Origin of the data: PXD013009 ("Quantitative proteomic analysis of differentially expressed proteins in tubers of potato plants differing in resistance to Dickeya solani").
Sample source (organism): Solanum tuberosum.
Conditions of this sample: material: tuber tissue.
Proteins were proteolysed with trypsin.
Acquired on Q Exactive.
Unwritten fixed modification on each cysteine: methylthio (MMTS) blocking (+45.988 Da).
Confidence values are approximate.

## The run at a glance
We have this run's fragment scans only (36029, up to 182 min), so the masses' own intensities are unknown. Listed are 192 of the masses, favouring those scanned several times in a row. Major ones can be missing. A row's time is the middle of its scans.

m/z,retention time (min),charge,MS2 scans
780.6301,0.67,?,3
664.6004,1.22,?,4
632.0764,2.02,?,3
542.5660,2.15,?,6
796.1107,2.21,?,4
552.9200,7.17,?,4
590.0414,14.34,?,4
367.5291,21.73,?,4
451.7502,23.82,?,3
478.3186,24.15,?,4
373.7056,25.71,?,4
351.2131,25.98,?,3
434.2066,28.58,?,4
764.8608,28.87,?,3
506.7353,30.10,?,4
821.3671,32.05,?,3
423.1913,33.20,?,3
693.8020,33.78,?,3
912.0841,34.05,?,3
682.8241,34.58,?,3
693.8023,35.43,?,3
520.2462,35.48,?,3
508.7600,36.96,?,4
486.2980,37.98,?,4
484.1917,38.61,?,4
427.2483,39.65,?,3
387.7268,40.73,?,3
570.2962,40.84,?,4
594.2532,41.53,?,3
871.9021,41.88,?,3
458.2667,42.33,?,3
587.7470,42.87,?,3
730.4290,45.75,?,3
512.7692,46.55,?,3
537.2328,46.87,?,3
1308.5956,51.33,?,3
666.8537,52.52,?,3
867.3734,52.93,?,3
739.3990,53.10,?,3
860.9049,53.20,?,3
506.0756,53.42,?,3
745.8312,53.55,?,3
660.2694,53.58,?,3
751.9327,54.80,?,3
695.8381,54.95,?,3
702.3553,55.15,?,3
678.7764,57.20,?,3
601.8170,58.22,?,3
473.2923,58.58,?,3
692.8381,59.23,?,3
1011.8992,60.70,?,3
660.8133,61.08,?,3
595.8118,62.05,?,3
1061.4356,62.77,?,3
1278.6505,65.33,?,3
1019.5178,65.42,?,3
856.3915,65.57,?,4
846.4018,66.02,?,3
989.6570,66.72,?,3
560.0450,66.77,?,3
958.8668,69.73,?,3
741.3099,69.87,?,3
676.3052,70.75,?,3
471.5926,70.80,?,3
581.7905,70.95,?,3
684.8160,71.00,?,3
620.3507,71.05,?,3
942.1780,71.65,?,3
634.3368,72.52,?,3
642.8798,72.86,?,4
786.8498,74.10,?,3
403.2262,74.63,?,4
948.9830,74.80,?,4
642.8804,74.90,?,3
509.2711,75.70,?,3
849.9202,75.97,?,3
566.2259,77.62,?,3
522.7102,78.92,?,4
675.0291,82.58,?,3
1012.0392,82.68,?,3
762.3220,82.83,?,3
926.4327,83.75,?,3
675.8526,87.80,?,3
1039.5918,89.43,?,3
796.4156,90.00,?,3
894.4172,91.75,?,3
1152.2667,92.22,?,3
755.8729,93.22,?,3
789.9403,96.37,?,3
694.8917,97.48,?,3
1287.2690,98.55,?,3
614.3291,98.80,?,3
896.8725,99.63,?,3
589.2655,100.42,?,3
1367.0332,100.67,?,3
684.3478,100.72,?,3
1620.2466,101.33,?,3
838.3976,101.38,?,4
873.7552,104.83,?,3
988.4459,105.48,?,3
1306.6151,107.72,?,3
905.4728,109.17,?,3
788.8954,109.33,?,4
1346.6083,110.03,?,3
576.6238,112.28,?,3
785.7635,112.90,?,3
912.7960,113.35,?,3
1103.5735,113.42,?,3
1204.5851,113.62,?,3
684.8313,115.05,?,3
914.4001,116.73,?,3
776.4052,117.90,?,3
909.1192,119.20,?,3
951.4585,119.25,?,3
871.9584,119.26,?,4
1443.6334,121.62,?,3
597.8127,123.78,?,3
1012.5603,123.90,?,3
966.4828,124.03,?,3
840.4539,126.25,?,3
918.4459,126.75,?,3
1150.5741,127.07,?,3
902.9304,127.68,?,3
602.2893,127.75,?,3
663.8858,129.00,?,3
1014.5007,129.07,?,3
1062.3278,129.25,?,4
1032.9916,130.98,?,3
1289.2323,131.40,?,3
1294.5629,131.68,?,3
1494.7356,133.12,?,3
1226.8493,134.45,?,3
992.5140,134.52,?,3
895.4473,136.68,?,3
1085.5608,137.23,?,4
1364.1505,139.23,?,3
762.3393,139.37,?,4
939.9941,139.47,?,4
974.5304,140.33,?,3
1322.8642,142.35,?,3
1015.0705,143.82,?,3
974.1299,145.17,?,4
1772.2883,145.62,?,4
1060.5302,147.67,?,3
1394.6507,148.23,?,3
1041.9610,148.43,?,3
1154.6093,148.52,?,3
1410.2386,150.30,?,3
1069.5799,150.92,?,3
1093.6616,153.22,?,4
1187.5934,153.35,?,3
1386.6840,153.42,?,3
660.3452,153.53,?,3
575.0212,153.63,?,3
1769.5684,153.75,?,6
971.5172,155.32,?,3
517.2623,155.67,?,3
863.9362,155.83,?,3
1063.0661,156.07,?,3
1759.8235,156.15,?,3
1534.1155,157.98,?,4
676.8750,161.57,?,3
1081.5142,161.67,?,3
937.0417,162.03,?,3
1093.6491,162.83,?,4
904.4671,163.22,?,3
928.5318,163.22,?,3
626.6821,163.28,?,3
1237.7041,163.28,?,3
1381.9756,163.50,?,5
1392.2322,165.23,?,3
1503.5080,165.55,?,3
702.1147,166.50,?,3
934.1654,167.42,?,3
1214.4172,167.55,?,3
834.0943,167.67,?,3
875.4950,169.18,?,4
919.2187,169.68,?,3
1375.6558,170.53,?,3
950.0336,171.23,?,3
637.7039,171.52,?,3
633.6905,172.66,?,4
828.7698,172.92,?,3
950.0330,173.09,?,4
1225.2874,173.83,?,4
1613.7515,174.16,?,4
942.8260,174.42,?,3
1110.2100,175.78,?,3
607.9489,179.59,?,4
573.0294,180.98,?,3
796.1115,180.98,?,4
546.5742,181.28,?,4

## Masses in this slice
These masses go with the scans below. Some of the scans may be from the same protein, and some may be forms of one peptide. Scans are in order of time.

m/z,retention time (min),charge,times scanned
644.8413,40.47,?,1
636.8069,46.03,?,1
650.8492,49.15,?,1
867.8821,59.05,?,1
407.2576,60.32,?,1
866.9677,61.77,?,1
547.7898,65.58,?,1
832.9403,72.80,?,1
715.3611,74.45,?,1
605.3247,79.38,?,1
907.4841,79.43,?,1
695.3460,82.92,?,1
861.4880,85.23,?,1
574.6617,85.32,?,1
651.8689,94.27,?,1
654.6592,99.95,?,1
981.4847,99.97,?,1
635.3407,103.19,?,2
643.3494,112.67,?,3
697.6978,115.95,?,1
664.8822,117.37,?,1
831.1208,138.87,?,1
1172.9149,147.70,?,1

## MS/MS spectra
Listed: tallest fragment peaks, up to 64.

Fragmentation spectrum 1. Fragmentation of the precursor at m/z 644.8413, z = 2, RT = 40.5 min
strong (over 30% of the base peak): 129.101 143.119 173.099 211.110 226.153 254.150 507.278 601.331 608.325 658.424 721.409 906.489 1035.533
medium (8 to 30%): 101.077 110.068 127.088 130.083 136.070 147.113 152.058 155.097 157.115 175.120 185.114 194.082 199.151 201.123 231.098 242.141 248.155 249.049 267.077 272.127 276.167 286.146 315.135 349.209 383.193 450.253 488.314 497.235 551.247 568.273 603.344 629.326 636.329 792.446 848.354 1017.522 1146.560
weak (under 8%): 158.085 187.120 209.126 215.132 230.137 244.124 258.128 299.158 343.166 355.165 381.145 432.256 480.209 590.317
Peak identities: 147.113: y1 +K; 349.209: y3 +TT; 450.253: y4 +T; 507.278: y5 +G; 608.325: y6 +T; 721.409: y7 +L; 568.273: b5; 129.101: y1-H2O; 590.317: y6-H2O; 211.110: b2-NH3; 551.247: b5-NH3; 636.329: precursor-NH3(2+)
Potential peptides:
- VQENPLTGTTTK (fairly high, 95%)
From: Patatin-16 (Q41487)

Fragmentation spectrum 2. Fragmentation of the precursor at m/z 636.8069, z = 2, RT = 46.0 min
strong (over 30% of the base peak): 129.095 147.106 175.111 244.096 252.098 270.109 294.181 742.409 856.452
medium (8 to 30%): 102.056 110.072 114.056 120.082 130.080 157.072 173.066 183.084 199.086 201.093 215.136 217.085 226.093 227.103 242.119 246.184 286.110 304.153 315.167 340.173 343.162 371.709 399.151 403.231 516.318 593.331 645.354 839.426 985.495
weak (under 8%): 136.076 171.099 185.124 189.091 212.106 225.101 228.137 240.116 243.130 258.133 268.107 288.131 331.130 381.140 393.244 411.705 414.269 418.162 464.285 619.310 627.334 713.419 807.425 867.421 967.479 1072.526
Peak identities: 403.231: y3 +VER; 516.318: y4 +I; 645.354: y5 +E; 742.409: y6 +P; 371.709: y6(2+); 856.452: y7 +N; 985.495: y8 +E; 1072.526: y9 +S; 114.056: b1 +[Acetyl]-A; 839.426: y7-NH3; 967.479: y8-H2O; 270.109: b3-H2O; 399.151: b4-H2O; 102.056: imm. E
Potential peptides:
- [Acetyl]-ASSENPEIVER (high, 99%)
From: Potassium transporter (KY290_035187, A0ABQ7U7C1)

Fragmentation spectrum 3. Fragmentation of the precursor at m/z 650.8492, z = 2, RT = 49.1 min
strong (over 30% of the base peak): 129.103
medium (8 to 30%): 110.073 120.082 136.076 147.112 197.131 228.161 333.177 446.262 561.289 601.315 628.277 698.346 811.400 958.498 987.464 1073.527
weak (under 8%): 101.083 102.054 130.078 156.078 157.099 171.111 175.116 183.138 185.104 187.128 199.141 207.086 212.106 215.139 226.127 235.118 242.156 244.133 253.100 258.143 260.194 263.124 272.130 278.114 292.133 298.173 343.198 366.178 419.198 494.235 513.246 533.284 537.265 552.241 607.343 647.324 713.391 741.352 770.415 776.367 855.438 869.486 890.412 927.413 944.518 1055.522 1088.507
Peak identities: 147.112: y1 +K; 333.177: y3 +GE; 446.262: y4 +I; 561.289: y5 +D; 698.346: y6 +H; 958.498: y8 +FI; 1073.527: y9 +D; 537.265: y9(2+); 601.315: y10(2+) +K; 343.198: b3 +VKD; 855.438: b7; 129.103: y1-H2O; 258.143: y2-H2O; 1055.522: y9-H2O; 366.178: internal IHD; 513.246: internal DFIH; 102.054: imm. E; 110.073: imm. H; 120.082: imm. F
Potential peptides:
- VKDFIHDIGEK (high, 99%)
From: Potassium transporter (KY290_035187, A0ABQ7U7C1)

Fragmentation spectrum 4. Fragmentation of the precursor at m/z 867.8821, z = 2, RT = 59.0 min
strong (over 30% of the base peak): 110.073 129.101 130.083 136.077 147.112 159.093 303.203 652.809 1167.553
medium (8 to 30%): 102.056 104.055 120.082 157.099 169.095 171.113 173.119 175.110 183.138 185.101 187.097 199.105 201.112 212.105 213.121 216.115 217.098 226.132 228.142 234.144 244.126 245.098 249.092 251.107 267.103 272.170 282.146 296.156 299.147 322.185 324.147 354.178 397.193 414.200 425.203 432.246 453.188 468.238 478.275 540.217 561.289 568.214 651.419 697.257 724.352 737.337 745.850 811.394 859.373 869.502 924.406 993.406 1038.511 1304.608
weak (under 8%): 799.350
Peak identities: 147.112: y1 +K; 303.203: y3 +GV; 432.246: y4 +E; 561.289: y5 +E; 724.352: y6 +Y; 1038.511: y9 +NLS; 1167.553: y10 +E; 1304.608: y11 +H; 652.809: y11(2+); 745.850: y12(2+) +W; 568.214: b4; 697.257: b5 +E; 129.101: y1-H2O; 397.193: y7-H2O(2+); 737.337: y12-NH3(2+); 993.406: b8-H2O; 540.217: a4; 859.373: precursor-NH3(2+); 157.099: internal GV; 324.147: internal WH; 453.188: internal EWH; 102.056: imm. E; 110.073: imm. H; 136.077: imm. Y; 159.093: imm. W
Potential peptides:
- DEWHENLSYEEGVK (high, 99%)
From: F-box protein At3g26010-like beta-propeller domain-containing protein (KY290_008501, A0ABQ7WAR2)

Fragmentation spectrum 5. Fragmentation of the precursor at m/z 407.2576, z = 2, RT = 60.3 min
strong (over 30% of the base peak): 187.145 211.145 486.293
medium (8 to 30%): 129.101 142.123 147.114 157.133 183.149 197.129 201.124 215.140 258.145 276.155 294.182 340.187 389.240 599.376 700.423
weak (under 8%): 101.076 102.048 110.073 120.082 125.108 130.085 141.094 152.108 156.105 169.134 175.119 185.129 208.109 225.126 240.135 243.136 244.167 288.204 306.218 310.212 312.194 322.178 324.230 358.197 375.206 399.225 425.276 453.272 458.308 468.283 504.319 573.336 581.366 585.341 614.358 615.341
Peak identities: 147.114: y1 +K; 276.155: y2 +E; 389.240: y3 +L; 486.293: y4 +P; 599.376: y5 +I; 700.423: y6 +T; 215.140: b2 +IT; 425.276: b4 +IP; 129.101: y1-H2O; 130.085: y1-NH3; 258.145: y2-H2O; 468.283: y4-H2O; 581.366: y5-H2O; 197.129: b2-H2O; 310.212: b3-H2O; 187.145: a2; 183.149: internal IP-CO; 211.145: internal IP; 243.136: internal LE; 294.182: internal TIP-H2O; 312.194: internal TIP; 322.178: internal PLE-H2O; 324.230: internal IPL; 340.187: internal PLE; 453.272: internal IPLE
Potential peptides:
- ITIPLEK (medium, 80%)
- LTLPLEK (very low, 20%)
From: Potassium transporter (KY290_035187, A0ABQ7U7C1)

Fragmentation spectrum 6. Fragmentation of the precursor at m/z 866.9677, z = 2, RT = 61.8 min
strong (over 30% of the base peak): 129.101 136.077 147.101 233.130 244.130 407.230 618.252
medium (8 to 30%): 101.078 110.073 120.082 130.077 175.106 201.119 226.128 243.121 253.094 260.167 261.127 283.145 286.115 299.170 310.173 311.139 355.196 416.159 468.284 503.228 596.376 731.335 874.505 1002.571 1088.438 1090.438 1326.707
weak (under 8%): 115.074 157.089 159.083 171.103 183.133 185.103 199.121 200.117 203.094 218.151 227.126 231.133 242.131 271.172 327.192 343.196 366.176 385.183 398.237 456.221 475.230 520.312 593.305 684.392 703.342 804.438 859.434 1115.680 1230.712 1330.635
Peak identities: 310.173: y2 +YK; 407.230: y3 +P; 520.312: y4 +I; 874.505: y8; 1115.680: y10 +IK; 1230.712: y11 +D; 684.392: y12(2+) +H; 503.228: b4; 618.252: b5 +D; 731.335: b6 +I; 859.434: b7 +K; 1326.707: b12; 175.106: a2; 475.230: a4; 703.342: a6; 355.196: internal PGSI; 366.176: internal HDI; 416.159: internal YHD; 468.284: internal PGSII; 110.073: imm. H; 136.077: imm. Y
Potential peptides:
- TTYHDIKPGSIIPYK (high, 99%)
From: Potassium transporter (KY290_035187, A0ABQ7U7C1)

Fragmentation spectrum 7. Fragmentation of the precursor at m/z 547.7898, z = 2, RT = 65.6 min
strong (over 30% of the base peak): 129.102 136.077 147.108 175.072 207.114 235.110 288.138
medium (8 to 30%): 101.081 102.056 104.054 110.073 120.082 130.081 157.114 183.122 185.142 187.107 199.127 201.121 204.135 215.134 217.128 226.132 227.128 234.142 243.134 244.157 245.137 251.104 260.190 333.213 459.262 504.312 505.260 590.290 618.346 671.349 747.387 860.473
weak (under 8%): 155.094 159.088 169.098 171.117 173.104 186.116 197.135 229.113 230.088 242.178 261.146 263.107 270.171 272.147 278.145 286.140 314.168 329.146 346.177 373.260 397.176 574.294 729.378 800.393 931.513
Peak identities: 234.142: y2 +SK; 333.213: y3 +V; 505.260: y5 +GD; 618.346: y6 +I; 747.387: y7 +E; 860.473: y8 +L; 931.513: y9 +A; 235.110: b2 +YA; 129.102: y1-H2O; 729.378: y7-H2O; 207.114: a2; 286.140: internal IGD; 102.056: imm. E; 136.077: imm. Y
Potential peptides:
- YALEIGDVSK (high, 99%)
From: Oxysterol-binding protein (M1ARC8)

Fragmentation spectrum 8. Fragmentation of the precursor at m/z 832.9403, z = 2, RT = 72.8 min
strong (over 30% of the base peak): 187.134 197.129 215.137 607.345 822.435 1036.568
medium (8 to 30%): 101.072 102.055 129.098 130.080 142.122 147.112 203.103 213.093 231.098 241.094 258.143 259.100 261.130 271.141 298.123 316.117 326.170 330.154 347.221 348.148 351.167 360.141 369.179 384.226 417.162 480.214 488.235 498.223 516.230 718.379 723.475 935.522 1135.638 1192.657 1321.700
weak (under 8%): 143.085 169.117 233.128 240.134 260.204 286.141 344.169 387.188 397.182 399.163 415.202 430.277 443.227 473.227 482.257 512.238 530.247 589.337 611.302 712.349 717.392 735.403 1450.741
Peak identities: 147.112: y1 +K; 607.345: y5; 735.403: y6 +Q; 822.435: y7 +S; 935.522: y8 +I; 1036.568: y9 +T; 1135.638: y10 +V; 1192.657: y11 +G; 1321.700: y12 +E; 1450.741: y13 +E; 215.137: b2 +IT; 473.227: b4 +EE; 530.247: b5 +G; 589.337: y5-H2O; 717.392: y6-H2O; 718.379: y6-NH3; 197.129: b2-H2O; 326.170: b3-H2O; 512.238: b5-H2O; 611.302: b6-H2O; 712.349: b7-H2O; 203.103: internal TE-CO; 231.098: internal TE; 240.134: internal GVT-H2O; 258.143: internal GVT; 286.141: internal EGV; 316.117: internal EEG; 360.141: internal TEE; 387.188: internal EGVT; 417.162: internal TEEG; 101.072: imm. Q; 102.055: imm. E
Potential peptides:
- ITEEGVTISQPYSLK (high, 99%)
From: F-box protein At3g26010-like beta-propeller domain-containing protein (KY290_008501, A0ABQ7WAR2)

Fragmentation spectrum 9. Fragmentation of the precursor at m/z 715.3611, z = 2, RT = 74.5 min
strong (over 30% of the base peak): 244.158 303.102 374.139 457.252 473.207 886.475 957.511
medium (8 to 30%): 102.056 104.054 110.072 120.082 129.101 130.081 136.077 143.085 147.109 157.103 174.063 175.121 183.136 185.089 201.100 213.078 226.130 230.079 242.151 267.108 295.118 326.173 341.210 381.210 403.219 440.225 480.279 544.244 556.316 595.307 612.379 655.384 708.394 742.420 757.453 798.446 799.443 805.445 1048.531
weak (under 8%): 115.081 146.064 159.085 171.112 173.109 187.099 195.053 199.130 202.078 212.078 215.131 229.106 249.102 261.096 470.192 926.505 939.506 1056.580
Peak identities: 175.121: y1 +R; 457.252: y4 +PAN; 556.316: y5 +V; 655.384: y6 +V; 742.420: y7 +S; 799.443: y8 +G; 886.475: y9 +S; 957.511: y10 +A; 1056.580: y11 +V; 303.102: b2 +[Acetyl]-ME; 374.139: b3 +A; 473.207: b4 +V; 544.244: b5 +A; 440.225: y4-NH3; 939.506: y10-H2O; 146.064: a1; 171.112: internal AV; 242.151: internal AVA; 102.056: imm. E; 104.054: imm. M
Potential peptides:
- [Acetyl]-MEAVASGSVVPANR (high, 99%)
From: RNA helicase (KY290_009243, A0ABQ7WAP4)

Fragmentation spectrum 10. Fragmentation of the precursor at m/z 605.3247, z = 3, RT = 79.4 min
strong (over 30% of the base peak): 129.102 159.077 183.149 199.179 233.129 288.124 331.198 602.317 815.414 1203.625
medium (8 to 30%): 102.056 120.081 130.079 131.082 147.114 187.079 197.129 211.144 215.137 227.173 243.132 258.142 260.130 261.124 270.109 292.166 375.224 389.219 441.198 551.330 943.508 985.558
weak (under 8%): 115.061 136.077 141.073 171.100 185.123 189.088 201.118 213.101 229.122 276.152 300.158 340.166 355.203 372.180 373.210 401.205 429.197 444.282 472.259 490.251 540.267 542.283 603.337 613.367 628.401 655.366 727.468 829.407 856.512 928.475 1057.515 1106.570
Peak identities: 147.114: y1 +K; 276.152: y2 +E; 375.224: y3 +V; 490.251: y4 +D; 603.337: y5 +I; 815.414: y7 +PD; 943.508: y8 +K; 472.259: y8(2+); 1106.570: y9 +Y; 1203.625: y10 +P; 602.317: y10(2+); 159.077: b2 +TG; 288.124: b3 +E; 401.205: b4 +I; 129.102: y1-H2O; 258.142: y2-H2O; 270.109: b3-H2O; 131.082: a2; 373.210: a4; 183.149: internal IP-CO; 211.144: internal IP; 233.129: internal PY-CO; 261.124: internal PY; 292.166: internal YK; 300.158: internal GEI; 389.219: internal PYK; 441.198: internal PDID; 540.267: internal PDIDV; 102.056: imm. E; 136.077: imm. Y
Potential peptides:
- TGEIPIPYKPDIDVEK (high, 99%)
From: Potassium transporter (KY290_035187, A0ABQ7U7C1)

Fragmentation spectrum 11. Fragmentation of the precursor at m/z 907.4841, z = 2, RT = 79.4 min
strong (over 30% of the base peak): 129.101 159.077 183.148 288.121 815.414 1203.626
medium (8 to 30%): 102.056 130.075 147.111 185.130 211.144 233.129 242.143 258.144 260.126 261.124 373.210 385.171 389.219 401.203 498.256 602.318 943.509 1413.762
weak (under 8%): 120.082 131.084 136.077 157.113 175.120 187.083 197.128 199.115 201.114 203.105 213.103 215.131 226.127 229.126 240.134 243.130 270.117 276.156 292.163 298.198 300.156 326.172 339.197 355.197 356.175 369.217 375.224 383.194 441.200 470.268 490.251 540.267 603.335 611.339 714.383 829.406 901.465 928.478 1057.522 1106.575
The same neutral mass as scan 10, in a different charge state and at about the same time. Recurring here: that scan's y3, y4, y5, y7, y8, y9, y10 and y10(2+).
Peak identities: 147.111: y1 +K; 276.156: y2 +E; 375.224: y3 +V; 490.251: y4 +D; 603.335: y5 +I; 815.414: y7 +PD; 943.509: y8 +K; 1106.575: y9 +Y; 1203.626: y10 +P; 602.318: y10(2+); 1413.762: y12 +PI; 159.077: b2 +TG; 288.121: b3 +E; 401.203: b4 +I; 498.256: b5 +P; 611.339: b6 +I; 129.101: y1-H2O; 258.144: y2-H2O; 383.194: b4-H2O; 260.126: a3; 373.210: a4; 183.148: internal IP-CO; 211.144: internal IP; 233.129: internal PY-CO; 261.124: internal PY; 300.156: internal GEI; 326.172: internal PDI; 389.219: internal PYK; 441.200: internal PDID; 540.267: internal PDIDV; 714.383: internal PYKPDI; 102.056: imm. E; 136.077: imm. Y
Potential peptides:
- TGEIPIPYKPDIDVEK (high, 99%)
From: Potassium transporter (KY290_035187, A0ABQ7U7C1)

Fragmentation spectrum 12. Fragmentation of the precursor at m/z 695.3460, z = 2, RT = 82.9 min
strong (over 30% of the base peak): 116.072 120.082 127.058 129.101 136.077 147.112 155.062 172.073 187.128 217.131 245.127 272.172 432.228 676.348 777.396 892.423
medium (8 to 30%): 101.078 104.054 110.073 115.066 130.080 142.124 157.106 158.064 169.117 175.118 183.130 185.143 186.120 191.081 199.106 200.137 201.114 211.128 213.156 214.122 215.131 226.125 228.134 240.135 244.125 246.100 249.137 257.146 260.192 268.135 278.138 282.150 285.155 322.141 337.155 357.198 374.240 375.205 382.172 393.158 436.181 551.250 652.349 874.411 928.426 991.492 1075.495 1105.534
Peak identities: 147.112: y1 +K; 375.205: y3 +PM; 432.228: y4 +G; 676.348: y6 +PF; 777.396: y7 +T; 892.423: y8 +D; 991.492: y9 +V; 1105.534: y10 +N; 172.073: b2 +GN; 285.155: b3 +I; 129.101: y1-H2O; 357.198: y3-H2O; 874.411: y8-H2O; 382.172: b4-NH3; 104.054: imm. M; 120.082: imm. F
Potential peptides:
- GNINVDTPFGPMK (high, 99%)
From: Potassium transporter (KY290_035187, A0ABQ7U7C1)

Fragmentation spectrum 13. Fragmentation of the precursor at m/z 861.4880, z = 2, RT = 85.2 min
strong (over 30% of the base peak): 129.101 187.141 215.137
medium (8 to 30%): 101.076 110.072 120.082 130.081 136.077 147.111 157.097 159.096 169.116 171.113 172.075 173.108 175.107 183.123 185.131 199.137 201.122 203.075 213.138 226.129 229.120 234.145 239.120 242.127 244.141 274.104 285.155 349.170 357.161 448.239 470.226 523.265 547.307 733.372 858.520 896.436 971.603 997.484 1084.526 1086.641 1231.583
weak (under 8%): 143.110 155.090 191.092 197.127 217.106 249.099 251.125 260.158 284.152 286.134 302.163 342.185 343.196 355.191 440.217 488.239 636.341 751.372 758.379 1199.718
Peak identities: 147.111: y1 +K; 858.520: y7; 971.603: y8 +L; 1086.641: y9 +D; 1199.718: y10 +I; 172.075: b2 +NG; 285.155: b3 +I; 523.265: b5 +TH; 636.341: b6 +I; 751.372: b7 +D; 129.101: y1-H2O; 733.372: b7-H2O; 110.072: imm. H; 120.082: imm. F
Potential peptides:
- NGITHIDLPITFRPK (high, 99%)
From: Potassium transporter (KY290_035187, A0ABQ7U7C1)
Looks chimeric with: TLSDAFSTYGEVVDSK, charge 2, m/z 859.91; its peaks: 215.137: b2; 234.145: y2; 349.170: y3; 448.239: y4; 547.307: y5; 896.436: y8; 997.484: y9; 1231.583: y11

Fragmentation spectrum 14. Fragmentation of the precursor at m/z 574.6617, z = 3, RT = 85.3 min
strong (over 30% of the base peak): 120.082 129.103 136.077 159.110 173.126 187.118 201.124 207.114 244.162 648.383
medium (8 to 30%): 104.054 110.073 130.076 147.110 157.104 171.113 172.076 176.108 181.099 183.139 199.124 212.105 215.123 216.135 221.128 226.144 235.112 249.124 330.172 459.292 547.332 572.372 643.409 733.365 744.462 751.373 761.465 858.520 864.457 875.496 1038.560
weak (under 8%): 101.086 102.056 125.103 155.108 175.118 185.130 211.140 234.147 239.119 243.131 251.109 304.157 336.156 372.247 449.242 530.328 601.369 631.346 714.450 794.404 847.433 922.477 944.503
The same neutral mass as scan 13, in a different charge state and at about the same time. Shared peaks include scan 13's b7, y1 and y7.
Peak identities: 147.110: y1 +K; 244.162: y2 +P; 547.332: y4 +FR; 648.383: y5 +T; 761.465: y6 +I; 858.520: y7 +P; 751.373: b7; 864.457: b8 +L; 129.103: y1-H2O; 631.346: y5-NH3; 733.365: b7-H2O; 847.433: b8-NH3; 110.073: imm. H; 120.082: imm. F
Potential peptides:
- NGITHIDLPITFRPK (high, 99%)
From: Potassium transporter (KY290_035187, A0ABQ7U7C1)

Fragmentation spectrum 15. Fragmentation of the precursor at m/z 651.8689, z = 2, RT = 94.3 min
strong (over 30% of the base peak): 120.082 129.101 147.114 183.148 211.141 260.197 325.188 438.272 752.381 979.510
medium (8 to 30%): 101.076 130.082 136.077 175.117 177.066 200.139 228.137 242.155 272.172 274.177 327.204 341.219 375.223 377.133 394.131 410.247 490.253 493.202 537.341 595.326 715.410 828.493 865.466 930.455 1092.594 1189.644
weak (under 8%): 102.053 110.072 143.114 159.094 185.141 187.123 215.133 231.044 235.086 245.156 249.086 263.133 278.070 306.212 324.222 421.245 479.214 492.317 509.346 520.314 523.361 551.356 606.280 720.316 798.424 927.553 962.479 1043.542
Peak identities: 147.114: y1 +K; 260.197: y2 +I; 375.223: y3 +D; 490.253: y4 +D; 752.381: y6 +VY; 865.466: y7 +L; 979.510: y8 +N; 1092.594: y9 +L; 1189.644: y10 +P; 595.326: y10(2+); 211.141: b2 +IP; 438.272: b4 +LN; 551.356: b5 +L; 1043.542: b9; 129.101: y1-H2O; 962.479: y8-NH3; 421.245: b4-NH3; 183.148: a2; 523.361: a5; 325.188: internal PLN; 327.204: internal NLV; 341.219: internal LNL; 537.341: internal PLNLV; 136.077: imm. Y
Potential peptides:
- IPLNLVYDDIK (high, 99%)
From: Potassium transporter (KY290_035187, A0ABQ7U7C1)

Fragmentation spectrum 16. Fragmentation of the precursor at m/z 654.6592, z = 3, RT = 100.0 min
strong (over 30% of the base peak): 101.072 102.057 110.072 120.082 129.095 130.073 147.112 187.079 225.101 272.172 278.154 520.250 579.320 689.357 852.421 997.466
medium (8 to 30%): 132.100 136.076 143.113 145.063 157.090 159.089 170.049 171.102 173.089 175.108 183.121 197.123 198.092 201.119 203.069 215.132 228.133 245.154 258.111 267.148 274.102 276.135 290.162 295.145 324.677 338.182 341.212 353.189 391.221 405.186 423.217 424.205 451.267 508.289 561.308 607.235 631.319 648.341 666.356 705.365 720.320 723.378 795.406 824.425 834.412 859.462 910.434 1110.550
Peak identities: 147.112: y1 +K; 278.154: y2 +M; 648.341: y5 +QEI; 795.406: y6 +F; 910.434: y7 +D; 997.466: y8 +S; 1110.550: y9 +I; 225.101: b2 +HS; 338.182: b3 +L; 451.267: b4 +L; 508.289: b5 +G; 579.320: b6 +A; 666.356: b7 +S; 723.378: b8 +G; 852.421: b9 +E; 705.365: b8-H2O; 353.189: b8-H2O(2+); 834.412: b9-H2O; 824.425: a9; 258.111: internal QE; 274.102: internal SGE; 276.135: internal FQ; 101.072: imm. Q; 110.072: imm. H; 120.082: imm. F
Potential peptides:
- HSLLGASGEISDFQEIMK (high, 99%)
From: F-box protein At3g26010-like beta-propeller domain-containing protein (KY290_008501, A0ABQ7WAR2)

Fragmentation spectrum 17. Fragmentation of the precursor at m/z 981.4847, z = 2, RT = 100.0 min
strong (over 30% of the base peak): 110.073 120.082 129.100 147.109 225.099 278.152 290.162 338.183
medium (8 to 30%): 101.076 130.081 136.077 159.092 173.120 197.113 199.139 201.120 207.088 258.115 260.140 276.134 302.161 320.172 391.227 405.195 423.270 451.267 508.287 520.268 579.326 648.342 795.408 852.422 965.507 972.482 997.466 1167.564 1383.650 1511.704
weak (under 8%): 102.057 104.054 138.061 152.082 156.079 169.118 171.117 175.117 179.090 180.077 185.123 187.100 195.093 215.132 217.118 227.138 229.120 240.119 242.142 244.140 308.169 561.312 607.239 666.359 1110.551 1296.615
Same neutral mass as scan 16, in a different charge state and at about the same time. Shared peaks include scan 16's b6, b7, b9, y2, y5, y6, y8 and y9.
Peak identities: 278.152: y2 +MK; 648.342: y5 +QEI; 795.408: y6 +F; 997.466: y8 +SD; 1110.551: y9 +I; 1296.615: y11 +GE; 1383.650: y12 +S; 1511.704: y14 +GA; 225.099: b2 +HS; 338.183: b3 +L; 451.267: b4 +L; 508.287: b5 +G; 579.326: b6 +A; 666.359: b7 +S; 852.422: b9 +GE; 965.507: b10 +I; 1167.564: b12 +SD; 207.088: b2-H2O; 320.172: b3-H2O; 561.312: b6-H2O; 423.270: a4; 972.482: precursor-H2O(2+); 276.134: internal FQ; 104.054: imm. M; 110.073: imm. H; 120.082: imm. F
Potential peptides:
- HSLLGASGEISDFQEIMK (high, 99%)
From: F-box protein At3g26010-like beta-propeller domain-containing protein (KY290_008501, A0ABQ7WAR2)

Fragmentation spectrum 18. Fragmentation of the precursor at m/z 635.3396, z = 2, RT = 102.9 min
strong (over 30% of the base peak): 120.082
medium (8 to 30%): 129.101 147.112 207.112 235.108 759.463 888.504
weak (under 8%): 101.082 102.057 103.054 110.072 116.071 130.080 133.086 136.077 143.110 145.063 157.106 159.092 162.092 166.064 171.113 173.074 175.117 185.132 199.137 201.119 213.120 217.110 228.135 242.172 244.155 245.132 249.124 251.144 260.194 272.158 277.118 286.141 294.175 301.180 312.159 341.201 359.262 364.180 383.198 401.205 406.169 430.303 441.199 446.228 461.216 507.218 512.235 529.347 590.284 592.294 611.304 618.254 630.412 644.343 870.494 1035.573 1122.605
Peak identities: 147.112: y1 +K; 260.194: y2 +L; 359.262: y3 +V; 430.303: y4 +A; 630.412: y6 +TV; 759.463: y7 +E; 888.504: y8 +E; 1035.573: y9 +F; 1122.605: y10 +S; 235.108: b2 +FS; 129.101: y1-H2O; 870.494: y8-H2O; 207.112: a2; 171.113: internal VA; 249.124: internal FE-CO; 277.118: internal FE; 401.205: internal ETVA; 102.057: imm. E; 120.082: imm. F
Potential peptides:
- FSFEETVAVLK (high, 99%)
From: Potassium transporter (KY290_035187, A0ABQ7U7C1)

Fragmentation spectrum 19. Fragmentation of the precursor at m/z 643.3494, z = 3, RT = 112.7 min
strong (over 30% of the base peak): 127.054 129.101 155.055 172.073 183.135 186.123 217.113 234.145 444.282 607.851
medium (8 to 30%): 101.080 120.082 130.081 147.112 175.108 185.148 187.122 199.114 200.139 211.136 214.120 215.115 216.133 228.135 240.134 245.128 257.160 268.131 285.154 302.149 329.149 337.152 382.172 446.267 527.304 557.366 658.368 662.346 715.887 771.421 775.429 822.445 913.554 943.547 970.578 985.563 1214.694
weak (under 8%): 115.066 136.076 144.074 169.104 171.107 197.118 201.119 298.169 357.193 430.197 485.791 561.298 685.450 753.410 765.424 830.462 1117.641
Relative to scan 12, this peptide measures about 538.35 Da heavier. Shared peaks include scan 12's b2, b3 and y1. Shifted by that mass: scan 12's y3 to 913.554 (y8 here), y4 to 970.578 (y9 here), y6 to 1214.694 (y11 here).
Peak identities: 147.112: y1 +K; 234.145: y2 +S; 444.282: y4 +PI; 557.366: y5 +L; 685.450: y6 +K; 913.554: y8 +PM; 970.578: y9 +G; 485.791: y9(2+); 1117.641: y10 +F; 1214.694: y11 +P; 607.851: y11(2+); 658.368: y12(2+) +T; 715.887: y13(2+) +D; 765.424: y14(2+) +V; 822.445: y15(2+) +N; 172.073: b2 +GN; 285.154: b3 +I; 129.101: y1-H2O; 216.133: y2-H2O; 268.131: b3-NH3; 382.172: b4-NH3; 257.160: a3; 186.123: internal NV-CO; 200.139: internal NI-CO; 214.120: internal NV; 228.135: internal NI; 245.128: internal PF; 302.149: internal PFG; 357.193: internal PMK; 120.082: imm. F
Potential peptides:
- GNINVDTPFGPMKLPISK (high, 99%)
From: Potassium transporter (KY290_035187, A0ABQ7U7C1)

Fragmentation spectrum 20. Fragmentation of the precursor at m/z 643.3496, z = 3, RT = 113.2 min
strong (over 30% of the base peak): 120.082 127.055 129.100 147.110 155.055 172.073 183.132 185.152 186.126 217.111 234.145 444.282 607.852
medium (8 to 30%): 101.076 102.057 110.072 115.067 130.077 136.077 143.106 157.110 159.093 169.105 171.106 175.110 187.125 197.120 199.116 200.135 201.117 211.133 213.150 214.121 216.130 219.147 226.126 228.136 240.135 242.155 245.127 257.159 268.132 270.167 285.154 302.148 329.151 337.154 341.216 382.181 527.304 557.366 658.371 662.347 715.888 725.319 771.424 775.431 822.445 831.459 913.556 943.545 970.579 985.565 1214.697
Same precursor as scan 19. Recurring here: that scan's y5, y8, y9, y11, y11(2+), y12(2+), y13(2+) and y15(2+).
Peak identities: 147.110: y1 +K; 234.145: y2 +S; 444.282: y4 +PI; 557.366: y5 +L; 913.556: y8 +PMK; 970.579: y9 +G; 1214.697: y11 +PF; 607.852: y11(2+); 658.371: y12(2+) +T; 715.888: y13(2+) +D; 822.445: y15(2+) +NV; 172.073: b2 +GN; 285.154: b3 +I; 268.132: b3-NH3; 257.159: a3; 302.148: internal PFG; 120.082: imm. F
Potential peptides:
- GNINVDTPFGPMKLPISK (high, 99%)
From: Potassium transporter (KY290_035187, A0ABQ7U7C1)

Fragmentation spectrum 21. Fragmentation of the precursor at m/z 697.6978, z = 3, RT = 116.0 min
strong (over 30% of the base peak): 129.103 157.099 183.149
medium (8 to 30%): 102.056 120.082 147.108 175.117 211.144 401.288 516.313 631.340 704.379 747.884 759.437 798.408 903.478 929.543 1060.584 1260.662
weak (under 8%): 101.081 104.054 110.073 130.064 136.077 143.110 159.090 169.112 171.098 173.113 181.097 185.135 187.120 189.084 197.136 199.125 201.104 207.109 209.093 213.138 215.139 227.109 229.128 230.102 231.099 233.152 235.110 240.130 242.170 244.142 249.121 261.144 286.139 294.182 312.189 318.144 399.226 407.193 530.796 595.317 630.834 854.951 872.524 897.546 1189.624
Peak identities: 175.117: y1 +R; 401.288: y3 +LL; 516.313: y4 +D; 631.340: y5 +D; 759.437: y6 +K; 872.524: y7 +I; 929.543: y8 +G; 1060.584: y9 +M; 530.796: y9(2+); 1189.624: y10 +E; 595.317: y10(2+); 1260.662: y11 +A; 630.834: y11(2+); 747.884: y13(2+) +SF; 798.408: y14(2+) +T; 854.951: y15(2+) +I; 903.478: y16(2+) +P; 157.099: b2 +GV; 286.139: b3 +E; 129.103: a2; 183.149: internal PI-CO; 211.144: internal PI; 215.139: internal IT; 235.110: internal SF; 399.226: internal PITS; 407.193: internal TSFA; 102.056: imm. E; 104.054: imm. M; 120.082: imm. F
Potential peptides:
- GVEPITSFAEMGIKDDLLR (high, 99%)
From: RNA helicase (KY290_009243, A0ABQ7WAP4)

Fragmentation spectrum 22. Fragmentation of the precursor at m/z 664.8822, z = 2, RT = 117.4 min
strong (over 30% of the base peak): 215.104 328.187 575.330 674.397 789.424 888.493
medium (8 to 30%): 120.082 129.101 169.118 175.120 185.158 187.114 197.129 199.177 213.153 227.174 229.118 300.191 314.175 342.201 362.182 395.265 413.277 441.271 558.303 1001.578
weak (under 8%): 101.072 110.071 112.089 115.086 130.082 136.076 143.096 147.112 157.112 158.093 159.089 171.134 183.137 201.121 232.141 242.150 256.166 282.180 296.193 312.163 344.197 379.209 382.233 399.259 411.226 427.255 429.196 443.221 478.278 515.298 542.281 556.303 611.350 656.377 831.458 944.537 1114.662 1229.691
Peak identities: 175.120: y1 +R; 232.141: y2 +G; 379.209: y3 +F; 478.278: y4 +V; 575.330: y5 +P; 674.397: y6 +V; 789.424: y7 +D; 888.493: y8 +V; 1001.578: y9 +I; 1114.662: y10 +L; 1229.691: y11 +D; 215.104: b2 +VD; 328.187: b3 +L; 441.271: b4 +I; 158.093: y1-NH3; 362.182: y3-NH3; 558.303: y5-NH3; 300.191: a3; 413.277: a4; 197.129: internal VP; 227.174: internal LI; 229.118: internal DL; 342.201: internal DLI; 344.197: internal PVF; 411.226: internal VDVP; 427.255: internal IVDV; 120.082: imm. F
Potential peptides:
- VDLIVDVPVFGR (high, 99%)
From: Potassium transporter (KY290_035187, A0ABQ7U7C1)

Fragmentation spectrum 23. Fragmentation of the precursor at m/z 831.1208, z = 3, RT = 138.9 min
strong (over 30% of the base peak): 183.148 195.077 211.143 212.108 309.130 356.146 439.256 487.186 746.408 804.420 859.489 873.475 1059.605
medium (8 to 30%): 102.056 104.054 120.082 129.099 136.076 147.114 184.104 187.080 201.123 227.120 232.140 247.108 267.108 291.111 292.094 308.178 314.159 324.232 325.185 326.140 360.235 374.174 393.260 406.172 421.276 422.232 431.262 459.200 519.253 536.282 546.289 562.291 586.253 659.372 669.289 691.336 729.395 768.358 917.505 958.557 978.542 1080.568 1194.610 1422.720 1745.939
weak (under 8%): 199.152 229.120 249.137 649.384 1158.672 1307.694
Peak identities: 147.114: y1 +K; 360.235: y3 +GR; 562.291: y5 +SD; 691.336: y6 +E; 804.420: y7 +I; 917.505: y8 +L; 1080.568: y9 +Y; 1194.610: y10 +N; 1307.694: y11 +I; 1422.720: y12 +D; 1745.939: y15 +PLI; 873.475: y15(2+); 978.542: y17(2+) +PI; 536.282: b5; 195.077: b2-NH3; 406.172: b4-NH3; 519.253: b5-NH3; 729.395: b7-NH3; 325.185: internal NPI; 439.256: internal PLID; 102.056: imm. E; 136.076: imm. Y
Potential peptides:
- NPNPIPIPLIDINYLIESDGRK (high, 99%)
From: Potassium transporter (KY290_035187, A0ABQ7U7C1)

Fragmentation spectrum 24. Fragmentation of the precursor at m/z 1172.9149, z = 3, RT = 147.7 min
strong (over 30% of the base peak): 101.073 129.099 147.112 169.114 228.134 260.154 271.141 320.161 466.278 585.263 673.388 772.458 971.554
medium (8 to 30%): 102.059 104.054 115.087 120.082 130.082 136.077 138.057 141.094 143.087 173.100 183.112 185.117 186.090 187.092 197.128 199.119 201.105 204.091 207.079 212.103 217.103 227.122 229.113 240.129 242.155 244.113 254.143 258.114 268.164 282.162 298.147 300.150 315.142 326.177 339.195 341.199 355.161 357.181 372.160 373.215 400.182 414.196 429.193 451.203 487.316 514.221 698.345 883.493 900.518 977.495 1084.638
Peak identities: 147.112: y1 +K; 673.388: y6; 772.458: y7 +V; 900.518: y8 +Q; 971.554: y9 +A; 1084.638: y10 +L; 228.134: b2 +VQ; 357.181: b3 +E; 883.493: y8-NH3; 400.182: internal VGEN; 414.196: internal QVGE; 104.054: imm. M
Potential peptides:
- VQENPLTGTTTKADDASEANM[Oxidation]ELLAQVGENLLK (fairly high, 90%)
From: Patatin-16 (Q41487)

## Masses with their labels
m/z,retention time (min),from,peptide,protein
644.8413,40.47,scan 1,VQENPLTGTTTK,Patatin-16 (Q41487)
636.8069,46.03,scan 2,[Acetyl]-ASSENPEIVER,Potassium transporter (A0ABQ7U7C1)
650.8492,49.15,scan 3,VKDFIHDIGEK,Potassium transporter (A0ABQ7U7C1)
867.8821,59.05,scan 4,DEWHENLSYEEGVK,F-box protein At3g26010-like beta-propeller domain-containing protein (A0ABQ7WAR2)
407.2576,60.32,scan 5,ITIPLEK (I or L uncertain),Potassium transporter (A0ABQ7U7C1)
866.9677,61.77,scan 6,TTYHDIKPGSIIPYK,Potassium transporter (A0ABQ7U7C1)
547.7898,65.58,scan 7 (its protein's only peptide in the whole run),YALEIGDVSK,Oxysterol-binding protein (M1ARC8) (rests on one peptide)
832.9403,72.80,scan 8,ITEEGVTISQPYSLK,F-box protein At3g26010-like beta-propeller domain-containing protein (A0ABQ7WAR2)
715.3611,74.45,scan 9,[Acetyl]-MEAVASGSVVPANR,RNA helicase (A0ABQ7WAP4)
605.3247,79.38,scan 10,TGEIPIPYKPDIDVEK,Potassium transporter (A0ABQ7U7C1)
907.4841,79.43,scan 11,TGEIPIPYKPDIDVEK,Potassium transporter (A0ABQ7U7C1)
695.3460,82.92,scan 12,GNINVDTPFGPMK,Potassium transporter (A0ABQ7U7C1)
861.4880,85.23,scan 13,NGITHIDLPITFRPK,Potassium transporter (A0ABQ7U7C1)
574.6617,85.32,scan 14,NGITHIDLPITFRPK,Potassium transporter (A0ABQ7U7C1)
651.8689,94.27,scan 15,IPLNLVYDDIK,Potassium transporter (A0ABQ7U7C1)
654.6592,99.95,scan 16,HSLLGASGEISDFQEIMK,F-box protein At3g26010-like beta-propeller domain-containing protein (A0ABQ7WAR2)
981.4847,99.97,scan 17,HSLLGASGEISDFQEIMK,F-box protein At3g26010-like beta-propeller domain-containing protein (A0ABQ7WAR2)
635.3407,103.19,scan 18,FSFEETVAVLK,Potassium transporter (A0ABQ7U7C1)
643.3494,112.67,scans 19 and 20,GNINVDTPFGPMKLPISK,Potassium transporter (A0ABQ7U7C1)
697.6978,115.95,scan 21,GVEPITSFAEMGIKDDLLR,RNA helicase (A0ABQ7WAP4)
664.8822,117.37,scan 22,VDLIVDVPVFGR,Potassium transporter (A0ABQ7U7C1)
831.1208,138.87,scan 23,NPNPIPIPLIDINYLIESDGRK,Potassium transporter (A0ABQ7U7C1)
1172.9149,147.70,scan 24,VQENPLTGTTTKADDASEANM[Oxidation]ELLAQVGENLLK,Patatin-16 (Q41487)

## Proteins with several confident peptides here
- Scans 1 and 24: 2 peptides of Patatin-16 (Q41487). These scans cover residues 319-351 of its 386 residues.
- Scans 2, 3, 5, 6, 10, 11, 12, 13, 14, 15, 18, 19, 20, 22 and 23: 12 peptides of Potassium transporter (KY290_035187, A0ABQ7U7C1). These scans cover residues 2-12, 37-47, 84-105, 127-152, 155-189, 195-205, 246-260 and 281-298 of its 1233 residues.
- Scans 4, 8, 16 and 17: 3 peptides of F-box protein At3g26010-like beta-propeller domain-containing protein (KY290_008501, A0ABQ7WAR2). These scans cover residues 70-87, 174-187 and 212-226 of its 598 residues.
- Scans 9 and 21: 2 peptides of RNA helicase (KY290_009243, A0ABQ7WAP4). These scans cover residues 1-14 and 31-49 of its 409 residues.